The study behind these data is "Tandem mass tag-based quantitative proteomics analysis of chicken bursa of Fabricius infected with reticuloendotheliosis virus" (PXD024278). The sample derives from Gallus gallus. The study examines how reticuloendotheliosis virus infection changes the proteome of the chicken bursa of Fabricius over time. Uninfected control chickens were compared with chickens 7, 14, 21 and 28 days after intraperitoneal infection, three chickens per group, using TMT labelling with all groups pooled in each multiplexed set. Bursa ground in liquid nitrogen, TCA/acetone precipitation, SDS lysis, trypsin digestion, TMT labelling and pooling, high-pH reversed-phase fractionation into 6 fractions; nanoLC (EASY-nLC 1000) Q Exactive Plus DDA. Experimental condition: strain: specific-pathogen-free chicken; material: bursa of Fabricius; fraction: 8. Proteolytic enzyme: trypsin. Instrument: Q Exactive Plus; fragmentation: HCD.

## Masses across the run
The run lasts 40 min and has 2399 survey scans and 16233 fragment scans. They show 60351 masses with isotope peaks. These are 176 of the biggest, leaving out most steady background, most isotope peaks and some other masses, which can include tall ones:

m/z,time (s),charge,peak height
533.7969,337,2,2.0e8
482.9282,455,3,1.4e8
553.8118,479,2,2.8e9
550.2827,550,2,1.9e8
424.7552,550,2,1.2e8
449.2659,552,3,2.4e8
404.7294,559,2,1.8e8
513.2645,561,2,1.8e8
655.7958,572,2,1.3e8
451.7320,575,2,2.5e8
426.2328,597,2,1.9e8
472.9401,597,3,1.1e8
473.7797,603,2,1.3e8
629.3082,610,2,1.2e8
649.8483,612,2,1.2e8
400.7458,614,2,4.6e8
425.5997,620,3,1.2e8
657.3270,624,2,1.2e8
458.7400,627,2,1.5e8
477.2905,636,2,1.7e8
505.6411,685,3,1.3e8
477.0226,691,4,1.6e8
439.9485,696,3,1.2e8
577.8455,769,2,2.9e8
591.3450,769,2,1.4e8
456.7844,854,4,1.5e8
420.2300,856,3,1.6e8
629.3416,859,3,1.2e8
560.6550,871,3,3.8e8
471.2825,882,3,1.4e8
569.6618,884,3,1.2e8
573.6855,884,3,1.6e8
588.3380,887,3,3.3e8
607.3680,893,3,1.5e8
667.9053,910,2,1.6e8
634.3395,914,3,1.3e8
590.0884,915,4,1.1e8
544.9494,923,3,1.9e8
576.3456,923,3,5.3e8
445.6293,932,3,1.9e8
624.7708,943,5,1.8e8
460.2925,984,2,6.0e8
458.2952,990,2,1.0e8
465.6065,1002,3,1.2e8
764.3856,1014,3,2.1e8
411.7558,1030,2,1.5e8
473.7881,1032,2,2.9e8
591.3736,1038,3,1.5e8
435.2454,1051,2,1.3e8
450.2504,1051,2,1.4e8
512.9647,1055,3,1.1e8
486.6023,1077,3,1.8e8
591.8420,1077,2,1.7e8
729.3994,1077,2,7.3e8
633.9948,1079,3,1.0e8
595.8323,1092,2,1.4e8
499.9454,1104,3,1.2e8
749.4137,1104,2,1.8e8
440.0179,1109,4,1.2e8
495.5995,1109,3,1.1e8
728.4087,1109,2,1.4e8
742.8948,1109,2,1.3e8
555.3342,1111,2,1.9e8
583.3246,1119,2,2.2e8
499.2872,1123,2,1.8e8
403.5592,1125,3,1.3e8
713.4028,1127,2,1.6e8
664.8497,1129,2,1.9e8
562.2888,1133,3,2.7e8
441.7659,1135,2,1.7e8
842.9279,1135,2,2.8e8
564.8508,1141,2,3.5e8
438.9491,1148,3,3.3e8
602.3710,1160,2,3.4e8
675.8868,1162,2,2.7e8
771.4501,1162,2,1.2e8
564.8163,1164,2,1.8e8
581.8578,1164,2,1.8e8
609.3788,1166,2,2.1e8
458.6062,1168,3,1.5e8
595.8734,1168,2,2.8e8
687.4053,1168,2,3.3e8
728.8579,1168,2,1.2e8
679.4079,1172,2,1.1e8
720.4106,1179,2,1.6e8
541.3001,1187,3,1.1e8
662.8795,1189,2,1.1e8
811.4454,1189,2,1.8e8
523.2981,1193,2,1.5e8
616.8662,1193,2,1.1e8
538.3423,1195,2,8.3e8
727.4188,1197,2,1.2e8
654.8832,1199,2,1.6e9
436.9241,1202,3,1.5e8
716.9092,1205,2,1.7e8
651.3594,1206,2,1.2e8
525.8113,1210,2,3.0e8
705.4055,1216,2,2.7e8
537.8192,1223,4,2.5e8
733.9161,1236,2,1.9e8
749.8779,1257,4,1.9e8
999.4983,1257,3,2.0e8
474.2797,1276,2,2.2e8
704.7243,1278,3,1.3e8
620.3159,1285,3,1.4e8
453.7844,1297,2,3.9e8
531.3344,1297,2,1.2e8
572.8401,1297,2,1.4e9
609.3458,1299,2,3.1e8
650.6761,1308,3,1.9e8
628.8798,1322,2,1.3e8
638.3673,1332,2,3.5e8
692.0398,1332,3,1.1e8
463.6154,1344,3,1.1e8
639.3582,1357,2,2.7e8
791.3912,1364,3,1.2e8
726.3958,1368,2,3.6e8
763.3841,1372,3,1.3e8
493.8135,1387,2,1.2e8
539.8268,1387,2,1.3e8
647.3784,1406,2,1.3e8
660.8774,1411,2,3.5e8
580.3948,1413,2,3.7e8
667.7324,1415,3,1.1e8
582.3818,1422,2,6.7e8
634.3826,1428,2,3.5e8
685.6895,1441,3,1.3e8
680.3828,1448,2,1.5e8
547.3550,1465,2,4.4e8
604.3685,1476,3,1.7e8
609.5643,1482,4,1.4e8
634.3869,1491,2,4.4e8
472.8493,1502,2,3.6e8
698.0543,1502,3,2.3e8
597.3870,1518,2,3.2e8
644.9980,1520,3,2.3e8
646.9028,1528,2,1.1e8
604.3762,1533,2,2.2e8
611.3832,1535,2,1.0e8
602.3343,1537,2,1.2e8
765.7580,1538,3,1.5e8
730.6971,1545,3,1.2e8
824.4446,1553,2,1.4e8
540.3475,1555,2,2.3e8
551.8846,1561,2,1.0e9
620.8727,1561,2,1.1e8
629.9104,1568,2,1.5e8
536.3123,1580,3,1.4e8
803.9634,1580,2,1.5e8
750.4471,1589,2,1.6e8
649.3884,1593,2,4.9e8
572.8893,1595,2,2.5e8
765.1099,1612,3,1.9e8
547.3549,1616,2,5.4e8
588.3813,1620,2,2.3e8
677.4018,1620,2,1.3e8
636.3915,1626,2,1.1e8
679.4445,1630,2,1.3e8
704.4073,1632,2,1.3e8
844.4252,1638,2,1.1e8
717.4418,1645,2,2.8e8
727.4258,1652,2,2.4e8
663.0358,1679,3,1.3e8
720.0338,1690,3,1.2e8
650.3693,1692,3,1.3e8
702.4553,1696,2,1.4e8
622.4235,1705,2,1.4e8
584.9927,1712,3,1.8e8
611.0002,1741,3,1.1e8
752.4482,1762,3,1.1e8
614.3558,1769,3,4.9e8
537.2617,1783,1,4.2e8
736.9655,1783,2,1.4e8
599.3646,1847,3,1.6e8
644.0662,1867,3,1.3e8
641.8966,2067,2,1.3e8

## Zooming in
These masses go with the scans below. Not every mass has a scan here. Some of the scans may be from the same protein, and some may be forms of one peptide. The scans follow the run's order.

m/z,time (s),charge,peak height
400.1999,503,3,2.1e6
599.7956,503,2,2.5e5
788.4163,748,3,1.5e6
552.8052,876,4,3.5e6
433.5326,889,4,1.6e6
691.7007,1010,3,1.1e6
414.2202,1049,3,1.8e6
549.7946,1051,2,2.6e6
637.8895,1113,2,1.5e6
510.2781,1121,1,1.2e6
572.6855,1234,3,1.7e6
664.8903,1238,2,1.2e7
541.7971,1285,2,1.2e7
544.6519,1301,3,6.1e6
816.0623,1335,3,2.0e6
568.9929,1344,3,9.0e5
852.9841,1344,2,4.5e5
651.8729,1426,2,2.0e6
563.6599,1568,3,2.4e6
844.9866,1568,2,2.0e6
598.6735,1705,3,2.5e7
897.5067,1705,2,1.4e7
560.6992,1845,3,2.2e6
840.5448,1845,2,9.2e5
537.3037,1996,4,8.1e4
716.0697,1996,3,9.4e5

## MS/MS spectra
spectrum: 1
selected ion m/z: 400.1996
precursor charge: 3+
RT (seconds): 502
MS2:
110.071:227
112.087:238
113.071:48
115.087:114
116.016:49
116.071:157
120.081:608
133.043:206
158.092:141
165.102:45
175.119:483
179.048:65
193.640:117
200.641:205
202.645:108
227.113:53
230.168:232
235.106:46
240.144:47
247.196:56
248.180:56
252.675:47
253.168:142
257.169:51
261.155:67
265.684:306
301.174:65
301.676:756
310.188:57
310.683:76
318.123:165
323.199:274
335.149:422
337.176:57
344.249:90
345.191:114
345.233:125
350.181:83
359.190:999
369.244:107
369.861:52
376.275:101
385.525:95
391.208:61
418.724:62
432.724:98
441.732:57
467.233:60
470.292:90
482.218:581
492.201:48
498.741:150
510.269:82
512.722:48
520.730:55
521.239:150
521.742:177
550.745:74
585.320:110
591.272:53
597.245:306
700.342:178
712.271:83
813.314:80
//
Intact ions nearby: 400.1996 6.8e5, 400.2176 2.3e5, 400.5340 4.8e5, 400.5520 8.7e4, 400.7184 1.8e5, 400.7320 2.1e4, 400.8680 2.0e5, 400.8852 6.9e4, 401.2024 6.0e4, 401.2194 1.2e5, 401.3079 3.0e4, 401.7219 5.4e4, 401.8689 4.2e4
Identified fragments:
175.12 → y1
335.15 → y2
482.22 → y3
597.25 → y4
712.27 → y5
813.31 → y6
193.64 → b1^2+
301.68 → b3^2+
359.19 → b4^2+
432.72 → b5^2+
158.09 → y1-NH3
318.12 → y2-NH3
470.29 → b2-NH3
585.32 → b3-NH3
700.34 → b4-NH3
350.18 → b4-H2O^2+
112.09 → R-NH3 immonium
120.08 → F immonium
133.04 → C(cam) immonium
230.17 → whole tag
Matches:
1. [TMT6plex]-RTDDFC[Carbamidomethyl]R	0.99
From: LEM domain-containing protein 2 (LEMD2, A0A8V1AFN1)

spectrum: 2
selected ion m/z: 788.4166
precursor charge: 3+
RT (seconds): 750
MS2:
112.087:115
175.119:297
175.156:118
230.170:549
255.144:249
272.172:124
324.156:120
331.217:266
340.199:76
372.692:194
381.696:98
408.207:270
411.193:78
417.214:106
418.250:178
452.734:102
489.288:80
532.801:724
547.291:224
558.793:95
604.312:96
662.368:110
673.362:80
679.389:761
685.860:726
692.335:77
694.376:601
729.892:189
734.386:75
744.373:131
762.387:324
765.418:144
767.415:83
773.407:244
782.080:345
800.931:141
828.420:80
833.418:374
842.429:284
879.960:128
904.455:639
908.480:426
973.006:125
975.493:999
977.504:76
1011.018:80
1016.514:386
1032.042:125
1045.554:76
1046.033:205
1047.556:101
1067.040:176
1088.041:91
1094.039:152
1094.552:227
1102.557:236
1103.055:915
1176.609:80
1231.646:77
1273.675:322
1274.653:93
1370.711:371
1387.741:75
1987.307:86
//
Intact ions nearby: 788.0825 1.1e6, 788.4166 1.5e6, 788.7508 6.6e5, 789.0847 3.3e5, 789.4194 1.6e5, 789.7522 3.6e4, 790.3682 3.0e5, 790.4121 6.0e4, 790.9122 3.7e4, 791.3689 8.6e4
Identified fragments:
175.12 → y1
272.17 → y2
679.39 → y7
340.20 → y7^2+
489.29 → y10^2+
532.80 → y11^2+
1387.74 → y14
694.38 → y14^2+
729.89 → y15^2+
765.42 → y16^2+
800.93 → y17^2+
879.96 → y19^2+
908.48 → y20^2+
973.01 → y21^2+
1016.51 → y22^2+
331.22 → b1
418.25 → b2
547.29 → b3
604.31 → b4
762.39 → b6
833.42 → b7
904.46 → b8
975.49 → b9
842.43 → b16^2+
1046.03 → b21^2+
1094.55 → b22^2+
255.14 → y2-NH3
662.37 → y7-NH3
1176.61 → y12-NH3
1273.68 → y13-NH3
1370.71 → y14-NH3
685.86 → y14-NH3^2+
744.37 → b6-H2O
734.39 → a6
782.08 → precursor-H2O^3+
324.16 → int(PPE)
112.09 → R-NH3 immonium
230.17 → whole tag
Matches:
1. [TMT6plex]-TSEGGTAAAPPESAARPPAAAPR isolated at M+1	0.99
From: FCH and mu domain containing endocytic adaptor 1 (LOC101748987, A0A8V1AH28)

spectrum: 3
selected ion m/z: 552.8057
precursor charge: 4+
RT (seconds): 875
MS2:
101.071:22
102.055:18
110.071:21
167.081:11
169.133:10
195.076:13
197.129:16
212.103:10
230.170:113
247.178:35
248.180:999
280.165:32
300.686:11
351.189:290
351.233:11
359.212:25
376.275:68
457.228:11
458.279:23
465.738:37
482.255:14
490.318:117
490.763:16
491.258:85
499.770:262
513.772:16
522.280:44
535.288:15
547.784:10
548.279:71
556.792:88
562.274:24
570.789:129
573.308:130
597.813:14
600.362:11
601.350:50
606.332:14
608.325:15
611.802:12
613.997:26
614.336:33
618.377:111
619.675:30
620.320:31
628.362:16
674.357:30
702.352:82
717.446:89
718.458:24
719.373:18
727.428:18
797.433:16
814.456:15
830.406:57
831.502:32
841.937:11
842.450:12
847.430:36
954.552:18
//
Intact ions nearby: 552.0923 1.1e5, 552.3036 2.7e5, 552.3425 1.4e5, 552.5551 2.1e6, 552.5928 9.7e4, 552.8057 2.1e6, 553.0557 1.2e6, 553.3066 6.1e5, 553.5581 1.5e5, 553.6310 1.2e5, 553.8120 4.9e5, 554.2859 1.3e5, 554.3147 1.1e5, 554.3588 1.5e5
Identified fragments: -
Matches: unidentified

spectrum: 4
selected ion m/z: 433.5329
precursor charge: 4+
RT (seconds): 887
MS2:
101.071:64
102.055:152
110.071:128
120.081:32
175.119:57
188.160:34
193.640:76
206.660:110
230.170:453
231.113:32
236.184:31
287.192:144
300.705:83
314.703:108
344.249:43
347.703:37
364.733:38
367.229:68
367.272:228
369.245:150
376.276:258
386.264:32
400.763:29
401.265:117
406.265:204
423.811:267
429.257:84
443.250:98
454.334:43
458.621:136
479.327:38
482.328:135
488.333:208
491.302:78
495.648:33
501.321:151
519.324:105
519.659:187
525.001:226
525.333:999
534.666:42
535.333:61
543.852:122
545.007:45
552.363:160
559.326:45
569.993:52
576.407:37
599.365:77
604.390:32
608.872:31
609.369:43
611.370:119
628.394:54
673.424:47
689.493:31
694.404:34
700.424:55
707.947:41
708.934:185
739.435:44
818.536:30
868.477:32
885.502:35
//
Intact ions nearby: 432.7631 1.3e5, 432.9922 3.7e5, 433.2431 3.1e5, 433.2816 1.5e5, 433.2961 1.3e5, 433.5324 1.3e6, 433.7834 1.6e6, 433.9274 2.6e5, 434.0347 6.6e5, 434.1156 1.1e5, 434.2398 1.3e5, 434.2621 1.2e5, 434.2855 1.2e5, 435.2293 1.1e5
Identified fragments:
376.28 → y1
367.27 → y2^2+
423.81 → y3^2+
488.33 → y4^2+
552.36 → y5^2+
673.42 → y7^2+
386.26 → b1
193.64 → b1^2+
628.39 → b3
314.70 → b3^2+
885.50 → b5
443.25 → b5^2+
479.33 → y4-H2O^2+
543.85 → y5-NH3^2+
482.33 → b2-NH3
611.37 → b3-NH3
739.44 → b4-NH3
868.48 → b5-NH3
101.07 → Q immonium
102.06 → E immonium
230.17 → whole tag
Matches:
1. [TMT6plex]-RLEQELK[TMT6plex]K[TMT6plex]	0.99
From: RNA helicase aquarius (AQR, A0A8V0XHD1)

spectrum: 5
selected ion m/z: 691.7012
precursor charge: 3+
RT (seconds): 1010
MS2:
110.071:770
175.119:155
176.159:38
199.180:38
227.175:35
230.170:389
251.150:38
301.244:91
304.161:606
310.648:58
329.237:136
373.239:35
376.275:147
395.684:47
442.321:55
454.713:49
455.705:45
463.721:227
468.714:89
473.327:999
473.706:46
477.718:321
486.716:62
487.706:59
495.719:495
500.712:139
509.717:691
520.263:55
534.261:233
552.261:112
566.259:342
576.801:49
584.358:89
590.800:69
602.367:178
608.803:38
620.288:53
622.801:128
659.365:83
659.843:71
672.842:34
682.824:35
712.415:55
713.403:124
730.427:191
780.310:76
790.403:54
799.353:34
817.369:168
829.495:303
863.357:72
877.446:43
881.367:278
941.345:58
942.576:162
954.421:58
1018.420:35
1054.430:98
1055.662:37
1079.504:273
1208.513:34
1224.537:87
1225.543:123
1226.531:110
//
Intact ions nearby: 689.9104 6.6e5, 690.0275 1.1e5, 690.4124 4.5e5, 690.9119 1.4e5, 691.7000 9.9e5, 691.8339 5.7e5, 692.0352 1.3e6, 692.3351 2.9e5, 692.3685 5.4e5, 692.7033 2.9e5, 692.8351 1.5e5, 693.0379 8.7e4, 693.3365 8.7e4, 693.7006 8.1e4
Identified fragments:
376.28 → y1
473.33 → y2
602.37 → y3
730.43 → y4
829.50 → y5
942.58 → y6
1055.66 → y7
620.29 → b3
780.31 → b4
881.37 → b5
1018.42 → b6
509.72 → b6^2+
566.26 → b7^2+
622.80 → b8^2+
584.36 → y3-H2O
712.42 → y4-H2O
713.40 → y4-NH3
817.37 → b5-CH4SO
863.36 → b5-H2O
954.42 → b6-CH4SO
500.71 → b6-H2O^2+
199.18 → int(LI-CO)
227.18 → int(LI)
251.15 → int(HL)
110.07 → H immonium
230.17 → whole tag
Matches:
1. [TMT6plex]-M[Oxidation]NEC[Carbamidomethyl]THLIVQEPK[TMT6plex]	0.99
From: DNA topoisomerase II binding protein 1 (TOPBP1, A0A1D5P3M9)

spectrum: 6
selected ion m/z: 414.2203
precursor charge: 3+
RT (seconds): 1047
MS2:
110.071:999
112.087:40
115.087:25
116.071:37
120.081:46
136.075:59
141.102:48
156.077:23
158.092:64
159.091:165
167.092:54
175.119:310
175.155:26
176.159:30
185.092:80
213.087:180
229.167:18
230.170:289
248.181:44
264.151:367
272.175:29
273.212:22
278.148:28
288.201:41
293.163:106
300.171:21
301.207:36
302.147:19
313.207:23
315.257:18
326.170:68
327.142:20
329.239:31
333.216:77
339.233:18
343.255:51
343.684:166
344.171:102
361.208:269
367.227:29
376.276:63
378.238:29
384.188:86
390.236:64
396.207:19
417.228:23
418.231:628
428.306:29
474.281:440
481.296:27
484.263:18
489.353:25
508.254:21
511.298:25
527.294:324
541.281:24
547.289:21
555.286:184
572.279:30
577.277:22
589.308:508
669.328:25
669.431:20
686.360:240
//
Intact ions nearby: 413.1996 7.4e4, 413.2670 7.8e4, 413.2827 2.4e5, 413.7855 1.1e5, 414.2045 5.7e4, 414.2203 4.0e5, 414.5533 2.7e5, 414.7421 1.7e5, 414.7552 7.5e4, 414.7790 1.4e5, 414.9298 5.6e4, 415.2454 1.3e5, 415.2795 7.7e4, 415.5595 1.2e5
Identified fragments:
175.12 → y1
474.28 → y3
589.31 → y4
686.36 → y5
343.68 → y5^2+
361.21 → b1
418.23 → b2
555.29 → b3
278.15 → b3^2+
384.19 → b5^2+
158.09 → y1-NH3
344.17 → y2-NH3
572.28 → y4-NH3
669.33 → y5-NH3
333.22 → a1
390.24 → a2
527.29 → a3
185.09 → int(PD-CO)
213.09 → int(PD)
272.18 → int(LW-CO)
300.17 → int(LW)
326.17 → int(PDL)
110.07 → H immonium
112.09 → R-NH3 immonium
159.09 → W immonium
230.17 → whole tag
Matches:
1. [TMT6plex]-MGHPDLWR	0.99
From: Phospholipase B-like (PLBD2, F1P0Z3)

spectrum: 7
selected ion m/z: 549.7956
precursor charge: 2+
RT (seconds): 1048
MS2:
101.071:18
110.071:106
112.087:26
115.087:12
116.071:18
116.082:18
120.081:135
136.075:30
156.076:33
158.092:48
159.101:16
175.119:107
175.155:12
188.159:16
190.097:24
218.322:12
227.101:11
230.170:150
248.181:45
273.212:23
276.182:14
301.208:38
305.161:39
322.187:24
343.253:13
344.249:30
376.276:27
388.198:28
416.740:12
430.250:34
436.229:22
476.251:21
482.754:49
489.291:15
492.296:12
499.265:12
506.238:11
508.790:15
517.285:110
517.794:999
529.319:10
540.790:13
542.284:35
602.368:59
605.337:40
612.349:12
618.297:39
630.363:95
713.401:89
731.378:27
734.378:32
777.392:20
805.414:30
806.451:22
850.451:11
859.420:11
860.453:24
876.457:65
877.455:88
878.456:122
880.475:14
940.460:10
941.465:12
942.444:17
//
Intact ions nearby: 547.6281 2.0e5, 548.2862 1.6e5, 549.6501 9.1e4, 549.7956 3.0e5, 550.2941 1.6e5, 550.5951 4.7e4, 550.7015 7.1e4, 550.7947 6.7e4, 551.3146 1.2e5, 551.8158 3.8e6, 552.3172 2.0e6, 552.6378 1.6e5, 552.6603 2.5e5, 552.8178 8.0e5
Identified fragments:
175.12 → y1
322.19 → y2
301.21 → b1
430.25 → b2
517.29 → b3
630.36 → b4
158.09 → y1-NH3
305.16 → y2-NH3
605.34 → y5-CH4SO
734.38 → y6-CH4SO
499.27 → b3-H2O
612.35 → b4-H2O
713.40 → b5-CH4SO
273.21 → a1
489.29 → a3
602.37 → a4
517.79 → precursor-CH4SO^2+
540.79 → precursor-H2O^2+
112.09 → R-NH3 immonium
120.08 → F immonium
230.17 → whole tag
Matches:
1. [TMT6plex]-AESLM[Oxidation]FR	0.99
From: S-methyl-5'-thioadenosine phosphorylase (MTAP, A0A8V0X6U4)

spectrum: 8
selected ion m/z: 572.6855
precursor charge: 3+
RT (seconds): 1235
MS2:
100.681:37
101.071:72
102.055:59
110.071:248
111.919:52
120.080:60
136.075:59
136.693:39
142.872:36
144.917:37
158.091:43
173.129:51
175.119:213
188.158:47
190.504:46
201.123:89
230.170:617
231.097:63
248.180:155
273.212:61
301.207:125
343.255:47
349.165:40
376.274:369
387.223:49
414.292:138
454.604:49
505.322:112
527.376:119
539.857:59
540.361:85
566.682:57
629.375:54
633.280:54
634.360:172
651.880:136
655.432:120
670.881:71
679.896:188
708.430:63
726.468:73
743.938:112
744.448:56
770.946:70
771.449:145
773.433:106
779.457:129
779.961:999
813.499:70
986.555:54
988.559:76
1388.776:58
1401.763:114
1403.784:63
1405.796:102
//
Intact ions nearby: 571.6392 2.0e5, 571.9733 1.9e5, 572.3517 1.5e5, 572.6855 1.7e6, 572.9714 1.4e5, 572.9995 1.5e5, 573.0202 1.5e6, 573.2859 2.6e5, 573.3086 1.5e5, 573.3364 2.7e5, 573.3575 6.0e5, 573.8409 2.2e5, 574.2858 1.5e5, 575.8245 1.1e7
Identified fragments:
376.27 → y1
505.32 → y2
634.36 → y3
651.88 → y9^2+
708.43 → y10^2+
301.21 → b1
414.29 → b2
527.38 → b3
655.43 → b4
726.47 → b5
813.50 → b6
670.88 → b10^2+
773.43 → y4-NH3
387.22 → y4-NH3^2+
273.21 → a1
566.68 → precursor-H2O^3+
101.07 → Q immonium
102.06 → E immonium
230.17 → whole tag
Matches:
1. [TMT6plex]-AILQASLREEK[TMT6plex]	0.99
From: Aminoacyl tRNA synthetase complex interacting multifunctional protein 1 (AIMP1, A0A8V0XU23)

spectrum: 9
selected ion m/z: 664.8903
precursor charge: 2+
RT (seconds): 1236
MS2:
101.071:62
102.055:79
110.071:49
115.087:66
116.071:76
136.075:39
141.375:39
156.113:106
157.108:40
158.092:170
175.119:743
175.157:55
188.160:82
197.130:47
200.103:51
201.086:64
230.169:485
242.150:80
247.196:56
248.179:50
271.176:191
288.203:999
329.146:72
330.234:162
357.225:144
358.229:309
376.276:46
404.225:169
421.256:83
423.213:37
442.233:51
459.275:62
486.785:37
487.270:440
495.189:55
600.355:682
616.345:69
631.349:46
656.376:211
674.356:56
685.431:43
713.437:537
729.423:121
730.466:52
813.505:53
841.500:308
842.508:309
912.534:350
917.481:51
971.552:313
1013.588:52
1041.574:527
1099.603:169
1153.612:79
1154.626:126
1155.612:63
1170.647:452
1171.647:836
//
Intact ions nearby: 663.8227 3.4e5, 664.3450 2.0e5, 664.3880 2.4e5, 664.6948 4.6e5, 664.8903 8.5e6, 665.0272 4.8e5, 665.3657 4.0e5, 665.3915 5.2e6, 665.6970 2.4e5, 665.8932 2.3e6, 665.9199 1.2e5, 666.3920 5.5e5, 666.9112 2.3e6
Identified fragments:
175.12 → y1
288.20 → y2
616.35 → y5
729.42 → y6
842.51 → y7
971.55 → y8
358.23 → b1
487.27 → b2
600.36 → b3
713.44 → b4
841.50 → b5
912.53 → b6
1041.57 → b7
157.11 → y1-H2O
158.09 → y1-NH3
271.18 → y2-NH3
330.23 → a1
459.28 → a2
813.51 → a5
1013.59 → a7
656.38 → precursor-NH3^2+
200.10 → int(QA)
201.09 → int(AE)
242.15 → int(IQ)
329.15 → int(QAE)
442.23 → int(IQAE)
101.07 → Q immonium
102.06 → E immonium
230.17 → whole tag
Matches:
1. [TMT6plex]-QELIQAEIR	0.99
From: Aminoacyl tRNA synthetase complex interacting multifunctional protein 1 (AIMP1, A0A8V0XU23)

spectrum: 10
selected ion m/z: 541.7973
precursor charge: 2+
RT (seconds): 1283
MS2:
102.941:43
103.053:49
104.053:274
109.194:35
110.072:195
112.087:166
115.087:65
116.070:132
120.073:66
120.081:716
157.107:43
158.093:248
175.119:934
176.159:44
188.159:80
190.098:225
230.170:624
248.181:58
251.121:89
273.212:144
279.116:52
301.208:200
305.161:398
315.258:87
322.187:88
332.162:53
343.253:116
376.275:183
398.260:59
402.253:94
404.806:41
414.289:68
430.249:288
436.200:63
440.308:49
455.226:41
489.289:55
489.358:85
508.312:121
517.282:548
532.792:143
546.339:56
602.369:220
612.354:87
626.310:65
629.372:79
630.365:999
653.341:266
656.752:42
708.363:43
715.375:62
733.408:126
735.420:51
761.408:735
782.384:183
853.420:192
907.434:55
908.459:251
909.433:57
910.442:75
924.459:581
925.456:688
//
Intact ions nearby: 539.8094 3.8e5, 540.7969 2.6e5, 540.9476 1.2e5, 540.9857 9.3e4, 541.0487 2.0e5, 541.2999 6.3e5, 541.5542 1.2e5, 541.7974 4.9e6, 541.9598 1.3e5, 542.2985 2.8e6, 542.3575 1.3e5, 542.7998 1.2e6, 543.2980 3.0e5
Relative to scan 7, this peptide measures about 16.00 Da lighter. Recurring here: scan 7's b1, b2, b3, b4, y1 and y2.
Identified fragments:
175.12 → y1
322.19 → y2
653.34 → y5
782.38 → y6
301.21 → b1
430.25 → b2
517.28 → b3
630.37 → b4
761.41 → b5
157.11 → y1-H2O
158.09 → y1-NH3
305.16 → y2-NH3
436.20 → y3-NH3
612.35 → b4-H2O
273.21 → a1
402.25 → a2
489.29 → a3
602.37 → a4
733.41 → a5
532.79 → precursor-H2O^2+
251.12 → int(MF-CO)
279.12 → int(MF)
332.16 → int(SLM)
104.05 → M immonium
112.09 → R-NH3 immonium
120.08 → F immonium
230.17 → whole tag
Matches:
1. [TMT6plex]-AESLMFR	0.98
From: S-methyl-5'-thioadenosine phosphorylase (MTAP, A0A8V0X6U4)

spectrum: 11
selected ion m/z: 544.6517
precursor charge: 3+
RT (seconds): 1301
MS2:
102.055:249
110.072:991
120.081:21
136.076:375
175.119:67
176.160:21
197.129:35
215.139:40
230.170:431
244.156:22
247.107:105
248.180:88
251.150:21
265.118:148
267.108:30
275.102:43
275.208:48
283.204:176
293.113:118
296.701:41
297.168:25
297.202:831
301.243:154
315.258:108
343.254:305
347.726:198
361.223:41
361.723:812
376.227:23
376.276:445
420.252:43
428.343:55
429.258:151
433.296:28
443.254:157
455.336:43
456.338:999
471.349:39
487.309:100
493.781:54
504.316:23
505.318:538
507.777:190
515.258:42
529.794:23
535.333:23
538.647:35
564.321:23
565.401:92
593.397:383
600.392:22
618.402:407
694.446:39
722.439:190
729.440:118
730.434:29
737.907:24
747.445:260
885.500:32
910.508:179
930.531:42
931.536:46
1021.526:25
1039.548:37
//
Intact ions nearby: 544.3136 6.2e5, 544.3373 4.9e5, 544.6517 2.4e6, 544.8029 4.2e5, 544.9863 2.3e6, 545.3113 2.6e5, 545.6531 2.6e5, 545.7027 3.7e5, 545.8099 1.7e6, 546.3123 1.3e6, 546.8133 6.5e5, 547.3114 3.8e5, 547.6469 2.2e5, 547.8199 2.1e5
Identified fragments:
376.28 → y1
505.32 → y2
618.40 → y3
747.45 → y4
910.51 → y5
1039.55 → y6
343.25 → b1
456.34 → b2
593.40 → b3
297.20 → b3^2+
722.44 → b4
361.72 → b4^2+
885.50 → b5
443.25 → b5^2+
507.78 → b6^2+
564.32 → b7^2+
487.31 → y2-H2O
244.16 → y2-H2O^2+
600.39 → y3-H2O
729.44 → y4-H2O
315.26 → a1
428.34 → a2
565.40 → a3
694.45 → a4
538.65 → precursor-H2O^3+
251.15 → int(LH)
265.12 → int(EY-CO)
267.11 → int(HE)
275.10 → int(EY-H2O)
293.11 → int(EY)
102.06 → E immonium
110.07 → H immonium
136.08 → Y immonium
230.17 → whole tag
Matches:
1. [TMT6plex]-ILHEYELEK[TMT6plex]	0.99
From: Anoctamin (ANO5, A0A8V0Z6Y8)

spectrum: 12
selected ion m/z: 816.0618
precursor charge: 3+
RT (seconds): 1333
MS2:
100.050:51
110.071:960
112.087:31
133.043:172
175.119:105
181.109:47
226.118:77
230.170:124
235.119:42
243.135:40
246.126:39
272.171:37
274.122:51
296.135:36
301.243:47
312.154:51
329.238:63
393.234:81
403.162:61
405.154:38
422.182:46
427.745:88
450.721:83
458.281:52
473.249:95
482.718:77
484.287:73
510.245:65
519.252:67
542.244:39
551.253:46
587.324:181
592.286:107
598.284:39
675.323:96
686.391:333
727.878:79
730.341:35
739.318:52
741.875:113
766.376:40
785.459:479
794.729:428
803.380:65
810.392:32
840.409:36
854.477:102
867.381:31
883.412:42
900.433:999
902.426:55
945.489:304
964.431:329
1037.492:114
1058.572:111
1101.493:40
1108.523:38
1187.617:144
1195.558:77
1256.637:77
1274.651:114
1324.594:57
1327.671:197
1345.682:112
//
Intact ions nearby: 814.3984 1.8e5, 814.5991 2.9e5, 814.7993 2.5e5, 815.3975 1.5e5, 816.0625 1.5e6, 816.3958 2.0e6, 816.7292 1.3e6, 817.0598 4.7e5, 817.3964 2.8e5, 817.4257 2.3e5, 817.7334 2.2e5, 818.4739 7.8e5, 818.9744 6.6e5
Identified fragments:
175.12 → y1
422.18 → y3
592.29 → y5
739.32 → y6
867.38 → y7
964.43 → y8
482.72 → y8^2+
1101.49 → y9
551.25 → y9^2+
329.24 → b1
458.28 → b2
587.32 → b3
686.39 → b4
785.46 → b5
945.49 → b6
1058.57 → b7
1187.62 → b8
1274.65 → b9
1345.68 → b10
741.88 → b11^2+
405.15 → y3-NH3
675.32 → y6-CH4SO
803.38 → y7-CH4SO
900.43 → y8-CH4SO
450.72 → y8-CH4SO^2+
1037.49 → y9-CH4SO
519.25 → y9-CH4SO^2+
542.24 → y9-H2O^2+
1108.52 → y10-CH4SO
1195.56 → y11-CH4SO
1256.64 → b9-H2O
1327.67 → b10-H2O
301.24 → a1
794.73 → precursor-CH4SO^3+
810.39 → precursor-NH3^3+
226.12 → int(PQ)
235.12 → int(HP)
243.14 → int(LE)
246.13 → int(C[Carbamidomethyl]L-CO)
274.12 → int(C[Carbamidomethyl]L)
296.14 → int(SAH)
403.16 → int(C[Carbamidomethyl]LE)
110.07 → H immonium
112.09 → R-NH3 immonium
133.04 → C(cam) immonium
230.17 → whole tag
Matches:
1. [TMT6plex]-VEEVVC[Carbamidomethyl]LESAHPQM[Oxidation]GLSC[Carbamidomethyl]R	0.99
From: LEM domain-containing protein 2 (LEMD2, A0A8V1AFN1)

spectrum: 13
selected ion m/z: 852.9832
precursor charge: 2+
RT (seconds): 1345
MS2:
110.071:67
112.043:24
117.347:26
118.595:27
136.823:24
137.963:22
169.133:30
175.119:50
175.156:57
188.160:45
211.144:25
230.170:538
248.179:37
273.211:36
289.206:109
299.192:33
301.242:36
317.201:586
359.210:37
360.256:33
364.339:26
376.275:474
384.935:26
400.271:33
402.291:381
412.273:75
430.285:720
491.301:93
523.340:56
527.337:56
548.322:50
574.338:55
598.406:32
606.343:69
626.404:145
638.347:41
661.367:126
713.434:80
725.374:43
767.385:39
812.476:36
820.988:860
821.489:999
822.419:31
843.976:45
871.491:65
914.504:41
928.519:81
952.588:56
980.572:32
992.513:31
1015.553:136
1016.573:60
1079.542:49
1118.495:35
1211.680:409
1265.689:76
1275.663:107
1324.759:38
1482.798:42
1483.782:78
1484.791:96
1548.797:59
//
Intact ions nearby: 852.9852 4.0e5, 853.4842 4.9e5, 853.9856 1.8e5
Identified fragments:
376.28 → y1
491.30 → y2
725.37 → y4
992.51 → y7
1079.54 → y8
1275.66 → y10
317.20 → b1
430.29 → b2
527.34 → b3
626.40 → b4
713.43 → b5
574.34 → y3-CH4SO
661.37 → y4-CH4SO
1015.55 → y8-CH4SO
1211.68 → y10-CH4SO
1324.76 → y11-CH4SO
412.27 → b2-H2O
1265.69 → b11-CH4SO
289.21 → a1
402.29 → a2
598.41 → a4
843.98 → precursor-H2O^2+
230.17 → whole tag
Matches:
1. [TMT6plex]-SIPVSGPISM[Oxidation]DK[TMT6plex]	0.99
From: RNA helicase aquarius (AQR, A0A8V0XHD1)

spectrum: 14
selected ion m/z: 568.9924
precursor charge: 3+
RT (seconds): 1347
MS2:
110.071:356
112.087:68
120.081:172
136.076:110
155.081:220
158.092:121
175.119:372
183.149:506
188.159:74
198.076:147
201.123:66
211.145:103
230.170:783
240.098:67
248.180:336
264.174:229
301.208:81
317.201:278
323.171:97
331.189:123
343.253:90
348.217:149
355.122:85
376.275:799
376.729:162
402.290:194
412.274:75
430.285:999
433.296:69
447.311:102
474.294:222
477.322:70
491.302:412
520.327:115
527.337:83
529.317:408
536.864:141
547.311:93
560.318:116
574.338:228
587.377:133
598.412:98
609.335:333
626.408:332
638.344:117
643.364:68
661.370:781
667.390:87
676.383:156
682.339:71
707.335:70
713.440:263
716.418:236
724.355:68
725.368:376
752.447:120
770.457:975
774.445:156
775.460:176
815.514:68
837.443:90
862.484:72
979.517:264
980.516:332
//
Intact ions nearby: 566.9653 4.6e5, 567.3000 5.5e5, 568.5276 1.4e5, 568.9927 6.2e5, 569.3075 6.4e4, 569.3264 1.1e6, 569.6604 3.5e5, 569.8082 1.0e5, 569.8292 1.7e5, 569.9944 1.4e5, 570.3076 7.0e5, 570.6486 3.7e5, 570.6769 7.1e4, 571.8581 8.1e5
The same neutral mass as scan 13, at another charge and at about the same time. Shared peaks include scan 13's b1, b2, b3, b4, b5, y1, y2 and y4.
Identified fragments:
376.28 → y1
491.30 → y2
725.37 → y4
317.20 → b1
430.29 → b2
527.34 → b3
626.41 → b4
713.44 → b5
770.46 → b6
574.34 → y3-CH4SO
661.37 → y4-CH4SO
412.27 → b2-H2O
752.45 → b6-H2O
402.29 → a2
598.41 → a4
230.17 → whole tag
Matches:
1. [TMT6plex]-SIPVSGPISM[Oxidation]DK[TMT6plex]	0.99
From: RNA helicase aquarius (AQR, A0A8V0XHD1)

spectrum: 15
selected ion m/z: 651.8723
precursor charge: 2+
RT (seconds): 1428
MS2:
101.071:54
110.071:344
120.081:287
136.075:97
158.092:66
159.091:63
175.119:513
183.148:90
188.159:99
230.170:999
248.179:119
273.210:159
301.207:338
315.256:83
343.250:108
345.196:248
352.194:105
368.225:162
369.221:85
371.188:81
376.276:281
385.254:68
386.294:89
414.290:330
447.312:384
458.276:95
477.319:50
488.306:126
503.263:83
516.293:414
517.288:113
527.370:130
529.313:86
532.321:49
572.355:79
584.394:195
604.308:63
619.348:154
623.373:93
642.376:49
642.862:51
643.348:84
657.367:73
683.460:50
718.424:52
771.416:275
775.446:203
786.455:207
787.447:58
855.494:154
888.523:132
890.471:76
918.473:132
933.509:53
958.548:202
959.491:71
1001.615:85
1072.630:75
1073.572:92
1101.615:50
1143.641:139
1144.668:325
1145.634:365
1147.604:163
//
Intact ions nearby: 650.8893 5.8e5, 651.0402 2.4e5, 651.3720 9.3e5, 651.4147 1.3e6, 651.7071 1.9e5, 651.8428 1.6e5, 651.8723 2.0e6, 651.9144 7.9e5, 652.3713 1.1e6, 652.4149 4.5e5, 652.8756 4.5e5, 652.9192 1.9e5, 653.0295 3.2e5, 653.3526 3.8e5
Identified fragments:
175.12 → y1
385.25 → y3
532.32 → y4
958.55 → y8
345.20 → b1
458.28 → b2
529.31 → b3
657.37 → b4
771.42 → b5
918.47 → b6
158.09 → y1-NH3
368.23 → y3-NH3
642.86 → precursor-H2O^2+
643.35 → precursor-NH3^2+
101.07 → Q immonium
120.08 → F immonium
230.17 → whole tag
Matches:
1. [TMT6plex]-DIAQNFPIR	0.99
From: UDP-glucose ceramide glucosyltransferase-like 1 (UGGT2, A0A8V0XQS7)

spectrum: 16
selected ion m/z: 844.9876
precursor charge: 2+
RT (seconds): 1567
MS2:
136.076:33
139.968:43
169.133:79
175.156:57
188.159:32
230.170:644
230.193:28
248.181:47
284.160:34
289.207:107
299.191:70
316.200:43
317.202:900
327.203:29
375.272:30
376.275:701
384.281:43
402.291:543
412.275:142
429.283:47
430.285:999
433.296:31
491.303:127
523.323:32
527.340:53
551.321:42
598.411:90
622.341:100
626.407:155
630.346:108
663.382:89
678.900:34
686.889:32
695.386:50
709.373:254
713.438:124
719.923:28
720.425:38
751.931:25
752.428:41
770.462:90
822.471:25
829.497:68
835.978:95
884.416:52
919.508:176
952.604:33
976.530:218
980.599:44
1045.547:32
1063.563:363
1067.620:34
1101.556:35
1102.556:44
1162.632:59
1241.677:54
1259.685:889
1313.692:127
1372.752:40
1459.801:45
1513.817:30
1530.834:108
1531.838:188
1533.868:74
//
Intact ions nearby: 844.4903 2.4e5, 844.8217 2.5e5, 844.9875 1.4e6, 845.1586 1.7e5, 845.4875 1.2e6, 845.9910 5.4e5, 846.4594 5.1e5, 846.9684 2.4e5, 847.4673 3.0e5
Compared with scan 13, the neutral mass is about 15.99 Da lighter. The peaks in common include that scan's b1, b2, b3, b4, b5, y1 and y2. Moved by the same mass: that scan's y4 to 709.37, y7 to 976.53, y8 to 1063.56, y10 to 1259.69.
Identified fragments:
376.28 → y1
491.30 → y2
622.34 → y3
709.37 → y4
919.51 → y6
976.53 → y7
1063.56 → y8
1162.63 → y9
1259.69 → y10
630.35 → y10^2+
686.89 → y11^2+
317.20 → b1
430.29 → b2
527.34 → b3
626.41 → b4
713.44 → b5
770.46 → b6
980.60 → b8
1067.62 → b9
1313.69 → b11
1045.55 → y8-H2O
1241.68 → y10-H2O
412.28 → b2-H2O
289.21 → a1
402.29 → a2
598.41 → a4
952.60 → a8
835.98 → precursor-H2O^2+
284.16 → int(PVS)
551.32 → int(PVSGPI)
230.17 → whole tag
Matches:
1. [TMT6plex]-SIPVSGPISMDK[TMT6plex]	0.99
From: RNA helicase aquarius (AQR, A0A8V0XHD1)

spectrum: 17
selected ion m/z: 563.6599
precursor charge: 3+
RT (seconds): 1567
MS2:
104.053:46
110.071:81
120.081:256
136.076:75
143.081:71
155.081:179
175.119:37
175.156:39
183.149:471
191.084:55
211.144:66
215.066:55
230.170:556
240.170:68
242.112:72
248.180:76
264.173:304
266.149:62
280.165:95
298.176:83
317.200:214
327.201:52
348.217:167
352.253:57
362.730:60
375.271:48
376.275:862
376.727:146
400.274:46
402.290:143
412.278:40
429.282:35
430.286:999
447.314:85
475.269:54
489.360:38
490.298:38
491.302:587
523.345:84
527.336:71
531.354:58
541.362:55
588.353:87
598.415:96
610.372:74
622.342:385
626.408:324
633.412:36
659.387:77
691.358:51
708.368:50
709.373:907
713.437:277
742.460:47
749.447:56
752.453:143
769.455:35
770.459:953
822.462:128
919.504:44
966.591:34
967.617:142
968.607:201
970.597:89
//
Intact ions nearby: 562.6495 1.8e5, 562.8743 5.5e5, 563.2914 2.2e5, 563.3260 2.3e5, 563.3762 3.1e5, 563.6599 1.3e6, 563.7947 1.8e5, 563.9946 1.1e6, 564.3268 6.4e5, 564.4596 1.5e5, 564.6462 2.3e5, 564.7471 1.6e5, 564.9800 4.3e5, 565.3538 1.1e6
The same neutral mass as scan 16, at another charge and at about the same time. The peaks in common include that scan's b4, b5, b6, y1, y2, y3, y4 and y6.
Identified fragments:
376.28 → y1
491.30 → y2
622.34 → y3
709.37 → y4
822.46 → y5
919.50 → y6
317.20 → b1
430.29 → b2
527.34 → b3
626.41 → b4
713.44 → b5
770.46 → b6
691.36 → y4-H2O
412.28 → b2-H2O
752.45 → b6-H2O
402.29 → a2
598.42 → a4
742.46 → a6
155.08 → int(GP)
183.15 → int(IP-CO)
211.14 → int(IP)
242.11 → int(SGP)
280.17 → int(PIS-H2O)
298.18 → int(PIS)
104.05 → M immonium
230.17 → whole tag
Matches:
1. [TMT6plex]-SIPVSGPISMDK[TMT6plex]	0.99
From: RNA helicase aquarius (AQR, A0A8V0XHD1)

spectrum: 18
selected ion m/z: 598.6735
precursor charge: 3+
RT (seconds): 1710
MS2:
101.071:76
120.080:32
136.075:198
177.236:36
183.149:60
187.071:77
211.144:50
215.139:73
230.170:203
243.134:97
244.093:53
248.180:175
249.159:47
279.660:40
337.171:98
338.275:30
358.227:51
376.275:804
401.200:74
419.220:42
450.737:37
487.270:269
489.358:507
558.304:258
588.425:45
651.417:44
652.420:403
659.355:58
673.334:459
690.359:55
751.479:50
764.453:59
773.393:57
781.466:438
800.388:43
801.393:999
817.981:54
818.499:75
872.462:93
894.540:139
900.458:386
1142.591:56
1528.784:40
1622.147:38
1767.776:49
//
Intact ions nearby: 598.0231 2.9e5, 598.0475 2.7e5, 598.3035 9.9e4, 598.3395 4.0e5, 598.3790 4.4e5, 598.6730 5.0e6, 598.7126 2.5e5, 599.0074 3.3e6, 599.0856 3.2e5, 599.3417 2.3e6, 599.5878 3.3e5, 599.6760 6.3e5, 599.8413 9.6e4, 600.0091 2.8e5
Identified fragments:
376.28 → y1
489.36 → y2
652.42 → y3
781.47 → y4
894.54 → y5
358.23 → b2
487.27 → b3
558.30 → b4
673.33 → b5
801.39 → b6
900.46 → b7
1142.59 → b9
773.39 → a6
872.46 → a7
187.07 → int(AD)
215.14 → int(IE-CO)
243.13 → int(IE)
244.09 → int(DQ)
101.07 → Q immonium
136.08 → Y immonium
230.17 → whole tag
Matches:
1. [TMT6plex]-GAEADQVIEYLK[TMT6plex]	0.99
From: Aminoacyl tRNA synthetase complex interacting multifunctional protein 1 (AIMP1, A0A8V0XU23)

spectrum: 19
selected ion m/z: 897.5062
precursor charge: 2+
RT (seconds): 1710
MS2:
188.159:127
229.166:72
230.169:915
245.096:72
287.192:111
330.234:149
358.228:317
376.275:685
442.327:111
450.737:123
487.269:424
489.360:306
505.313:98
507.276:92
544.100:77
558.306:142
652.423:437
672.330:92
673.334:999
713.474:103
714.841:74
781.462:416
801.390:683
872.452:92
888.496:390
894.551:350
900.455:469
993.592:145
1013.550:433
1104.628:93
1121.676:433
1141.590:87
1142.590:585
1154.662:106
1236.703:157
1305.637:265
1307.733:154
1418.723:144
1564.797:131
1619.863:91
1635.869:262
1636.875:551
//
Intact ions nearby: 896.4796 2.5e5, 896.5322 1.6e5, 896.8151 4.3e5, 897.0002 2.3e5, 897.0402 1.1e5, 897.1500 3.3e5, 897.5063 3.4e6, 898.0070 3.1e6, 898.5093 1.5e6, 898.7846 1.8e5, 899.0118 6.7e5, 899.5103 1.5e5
The same neutral mass as scan 18, at another charge and at about the same time. Recurring here: scan 18's b6, b7, b9, y1, y2, y3, y4 and y5.
Identified fragments:
376.28 → y1
489.36 → y2
652.42 → y3
781.46 → y4
894.55 → y5
1121.68 → y7
1236.70 → y8
1307.73 → y9
287.19 → b1
358.23 → b2
487.27 → b3
558.31 → b4
673.33 → b5
801.39 → b6
900.46 → b7
1013.55 → b8
1142.59 → b9
1305.64 → b10
1418.72 → b11
330.23 → a2
888.50 → precursor-H2O^2+
230.17 → whole tag
Matches:
1. [TMT6plex]-GAEADQVIEYLK[TMT6plex]	0.99
From: Aminoacyl tRNA synthetase complex interacting multifunctional protein 1 (AIMP1, A0A8V0XU23)

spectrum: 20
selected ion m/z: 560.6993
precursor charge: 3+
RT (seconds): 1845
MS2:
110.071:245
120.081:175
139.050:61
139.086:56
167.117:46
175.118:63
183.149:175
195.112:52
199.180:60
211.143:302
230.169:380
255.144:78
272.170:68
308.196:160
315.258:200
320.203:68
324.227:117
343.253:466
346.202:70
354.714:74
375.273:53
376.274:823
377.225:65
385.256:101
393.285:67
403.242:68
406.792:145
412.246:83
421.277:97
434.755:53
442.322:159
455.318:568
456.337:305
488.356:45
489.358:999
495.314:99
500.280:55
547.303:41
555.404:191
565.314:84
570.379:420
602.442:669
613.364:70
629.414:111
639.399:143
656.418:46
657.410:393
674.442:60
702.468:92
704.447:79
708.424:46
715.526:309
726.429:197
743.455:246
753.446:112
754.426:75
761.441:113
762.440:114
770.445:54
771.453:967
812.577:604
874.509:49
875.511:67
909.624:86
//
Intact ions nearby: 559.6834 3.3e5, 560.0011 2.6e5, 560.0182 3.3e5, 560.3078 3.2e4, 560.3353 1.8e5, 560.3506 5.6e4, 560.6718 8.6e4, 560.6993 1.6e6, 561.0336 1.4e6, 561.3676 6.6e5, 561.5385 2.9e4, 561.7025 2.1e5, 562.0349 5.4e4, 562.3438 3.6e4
Identified fragments:
376.27 → y1
489.36 → y2
602.44 → y3
715.53 → y4
812.58 → y5
406.79 → y5^2+
909.62 → y6
455.32 → y6^2+
343.25 → b1
456.34 → b2
570.38 → b3
657.41 → b4
771.45 → b5
639.40 → b4-H2O
753.45 → b5-H2O
754.43 → b5-NH3
315.26 → a1
629.41 → a4
743.46 → a5
167.12 → int(PP-CO)
183.15 → int(PL-CO)
195.11 → int(PP)
211.14 → int(PL)
308.20 → int(PPL)
324.23 → int(PLI)
421.28 → int(PPLI)
230.17 → whole tag
Matches:
1. [TMT6plex]-ILNSNPPLIIK[TMT6plex]	0.99
From: Nucleoporin NDC1 (NDC1, A0A8V1A6U4)
Another precursor seems to contribute: [TMT6plex]-IVIFPEHLDIPR/3 at m/z 560.00, with y1 175.12, y2 272.17, y3 385.26, b2 442.32, y4 500.28, b3 555.40, y5 613.36, b4 702.47

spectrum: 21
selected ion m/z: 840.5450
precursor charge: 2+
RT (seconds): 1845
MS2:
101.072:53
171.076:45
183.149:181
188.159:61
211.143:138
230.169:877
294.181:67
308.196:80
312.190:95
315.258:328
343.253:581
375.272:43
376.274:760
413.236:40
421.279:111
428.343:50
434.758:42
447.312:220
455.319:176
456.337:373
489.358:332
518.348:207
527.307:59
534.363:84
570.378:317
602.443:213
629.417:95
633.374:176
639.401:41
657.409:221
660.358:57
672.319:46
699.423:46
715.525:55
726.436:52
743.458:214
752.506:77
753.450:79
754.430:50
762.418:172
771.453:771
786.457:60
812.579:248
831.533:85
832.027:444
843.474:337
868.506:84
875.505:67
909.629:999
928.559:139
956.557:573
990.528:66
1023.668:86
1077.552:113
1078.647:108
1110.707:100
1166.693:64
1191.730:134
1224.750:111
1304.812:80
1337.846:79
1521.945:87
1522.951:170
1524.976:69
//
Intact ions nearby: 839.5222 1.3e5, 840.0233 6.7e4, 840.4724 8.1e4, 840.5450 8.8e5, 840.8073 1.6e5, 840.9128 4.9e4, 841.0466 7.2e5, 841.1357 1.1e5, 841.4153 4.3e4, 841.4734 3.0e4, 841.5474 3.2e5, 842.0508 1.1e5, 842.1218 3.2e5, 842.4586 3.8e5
The same neutral mass as scan 20, at another charge and at about the same time. The peaks in common include scan 20's b5, y1, y2, y3, y4, y5, y6 and y6^2+.
Identified fragments:
376.27 → y1
489.36 → y2
602.44 → y3
715.53 → y4
812.58 → y5
909.63 → y6
455.32 → y6^2+
1023.67 → y7
1110.71 → y8
1224.75 → y9
1337.85 → y10
343.25 → b1
456.34 → b2
570.38 → b3
657.41 → b4
771.45 → b5
868.51 → b6
1078.65 → b8
1191.73 → b9
1304.81 → b10
639.40 → b4-H2O
753.45 → b5-H2O
754.43 → b5-NH3
315.26 → a1
428.34 → a2
629.42 → a4
743.46 → a5
831.53 → precursor-H2O^2+
832.03 → precursor-NH3^2+
183.15 → int(PL-CO)
211.14 → int(PL)
308.20 → int(PPL)
421.28 → int(PPLI)
534.36 → int(PPLII)
230.17 → whole tag
Matches:
1. [TMT6plex]-ILNSNPPLIIK[TMT6plex]	0.99
From: Nucleoporin NDC1 (NDC1, A0A8V1A6U4)

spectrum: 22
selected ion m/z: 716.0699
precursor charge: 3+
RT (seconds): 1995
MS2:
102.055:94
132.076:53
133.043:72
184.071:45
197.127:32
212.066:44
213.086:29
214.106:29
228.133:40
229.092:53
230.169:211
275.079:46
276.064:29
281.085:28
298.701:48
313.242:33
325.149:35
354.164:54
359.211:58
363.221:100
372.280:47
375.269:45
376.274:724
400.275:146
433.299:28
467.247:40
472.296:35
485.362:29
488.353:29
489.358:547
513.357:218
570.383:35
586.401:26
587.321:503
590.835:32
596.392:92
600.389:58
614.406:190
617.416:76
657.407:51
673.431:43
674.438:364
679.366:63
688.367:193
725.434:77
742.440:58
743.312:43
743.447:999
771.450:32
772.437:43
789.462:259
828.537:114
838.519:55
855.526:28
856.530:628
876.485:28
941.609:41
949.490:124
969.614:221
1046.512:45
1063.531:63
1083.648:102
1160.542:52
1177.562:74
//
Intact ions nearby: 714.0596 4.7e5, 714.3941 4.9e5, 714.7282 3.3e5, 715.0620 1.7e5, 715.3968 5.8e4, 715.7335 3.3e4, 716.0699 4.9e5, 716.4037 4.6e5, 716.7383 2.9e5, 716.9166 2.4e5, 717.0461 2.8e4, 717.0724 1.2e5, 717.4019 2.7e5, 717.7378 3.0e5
Identified fragments:
376.27 → y1
489.36 → y2
617.42 → y3
674.44 → y4
789.46 → y5
949.49 → y6
1063.53 → y7
400.28 → b2
513.36 → b3
614.41 → b4
743.45 → b5
856.53 → b6
969.61 → b7
1083.65 → b8
600.39 → y3-NH3
657.41 → y4-NH3
771.45 → y5-H2O
772.44 → y5-NH3
1046.51 → y7-NH3
1160.54 → y8-NH3
596.39 → b4-H2O
725.43 → b5-H2O
838.52 → b6-H2O
372.28 → a2
485.36 → a3
828.54 → a6
228.13 → int(LN)
229.09 → int(NN)
275.08 → int(NC[Carbamidomethyl])
276.06 → int(C[Carbamidomethyl]D)
102.06 → E immonium
133.04 → C(cam) immonium
230.17 → whole tag
Matches:
1. [TMT6plex]-GLLTELLNNC[Carbamidomethyl]DGQLK[TMT6plex]	0.99
From: Replication factor C subunit 3 (RCJMB04_16m20, Q5ZJP0)

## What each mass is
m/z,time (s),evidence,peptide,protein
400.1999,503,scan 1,[TMT6plex]-RTDDFC[Carbamidomethyl]R,LEMD2
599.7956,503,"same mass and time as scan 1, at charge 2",[TMT6plex]-RTDDFC[Carbamidomethyl]R,LEMD2
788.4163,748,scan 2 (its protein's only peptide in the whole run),[TMT6plex]-TSEGGTAAAPPESAARPPAAAPR isolated at M+1,FCH and mu domain containing endocytic adaptor 1 (A0A8V1AH28) (rests on one peptide)
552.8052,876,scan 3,unknown,-
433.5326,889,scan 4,[TMT6plex]-RLEQELK[TMT6plex]K[TMT6plex],AQR
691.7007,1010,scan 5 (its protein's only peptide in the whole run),[TMT6plex]-M[Oxidation]NEC[Carbamidomethyl]THLIVQEPK[TMT6plex],TOPBP1 (rests on one peptide)
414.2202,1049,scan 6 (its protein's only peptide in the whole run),[TMT6plex]-MGHPDLWR,PLBD2 (rests on one peptide)
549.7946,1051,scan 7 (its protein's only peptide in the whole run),[TMT6plex]-AESLM[Oxidation]FR,MTAP (rests on one peptide)
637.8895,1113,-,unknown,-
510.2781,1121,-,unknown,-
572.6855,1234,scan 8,[TMT6plex]-AILQASLREEK[TMT6plex],AIMP1
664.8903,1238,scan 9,[TMT6plex]-QELIQAEIR,AIMP1
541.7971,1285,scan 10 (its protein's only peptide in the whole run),[TMT6plex]-AESLMFR,MTAP (rests on one peptide)
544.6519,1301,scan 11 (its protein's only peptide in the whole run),[TMT6plex]-ILHEYELEK[TMT6plex],ANO5 (rests on one peptide)
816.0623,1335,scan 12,[TMT6plex]-VEEVVC[Carbamidomethyl]LESAHPQM[Oxidation]GLSC[Carbamidomethyl]R,LEMD2
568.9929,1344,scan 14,[TMT6plex]-SIPVSGPISM[Oxidation]DK[TMT6plex],AQR
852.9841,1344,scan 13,[TMT6plex]-SIPVSGPISM[Oxidation]DK[TMT6plex],AQR
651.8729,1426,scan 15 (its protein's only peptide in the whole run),[TMT6plex]-DIAQNFPIR,UGGT2 (rests on one peptide)
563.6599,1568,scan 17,[TMT6plex]-SIPVSGPISMDK[TMT6plex],AQR
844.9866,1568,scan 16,[TMT6plex]-SIPVSGPISMDK[TMT6plex],AQR
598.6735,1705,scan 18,[TMT6plex]-GAEADQVIEYLK[TMT6plex],AIMP1
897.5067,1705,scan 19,[TMT6plex]-GAEADQVIEYLK[TMT6plex],AIMP1
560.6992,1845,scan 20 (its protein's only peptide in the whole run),[TMT6plex]-ILNSNPPLIIK[TMT6plex],NDC1 (rests on one peptide)
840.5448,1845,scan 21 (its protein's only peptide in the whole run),[TMT6plex]-ILNSNPPLIIK[TMT6plex],NDC1 (rests on one peptide)
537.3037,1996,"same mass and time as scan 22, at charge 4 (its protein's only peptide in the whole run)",[TMT6plex]-GLLTELLNNC[Carbamidomethyl]DGQLK[TMT6plex],Replication factor C subunit 3 (Q5ZJP0) (rests on one peptide)
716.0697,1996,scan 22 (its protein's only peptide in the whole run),[TMT6plex]-GLLTELLNNC[Carbamidomethyl]DGQLK[TMT6plex],Replication factor C subunit 3 (Q5ZJP0) (rests on one peptide)

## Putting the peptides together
- Scans 1 and 12: 2 peptides of LEM domain-containing protein 2 (LEMD2, A0A8V1AFN1). These scans cover residues 468-474 and 562-580 of its 715 residues.
- Scans 4, 13, 14, 16 and 17: 2 peptides of RNA helicase aquarius (AQR, A0A8V0XHD1). These scans cover residues 235-242 and 288-299 of its 1513 residues.
- Scans 8, 9, 18 and 19: 3 peptides of Aminoacyl tRNA synthetase complex interacting multifunctional protein 1 (AIMP1, A0A8V0XU23). These scans cover residues 48-59, 69-79 and 97-105 of its 341 residues.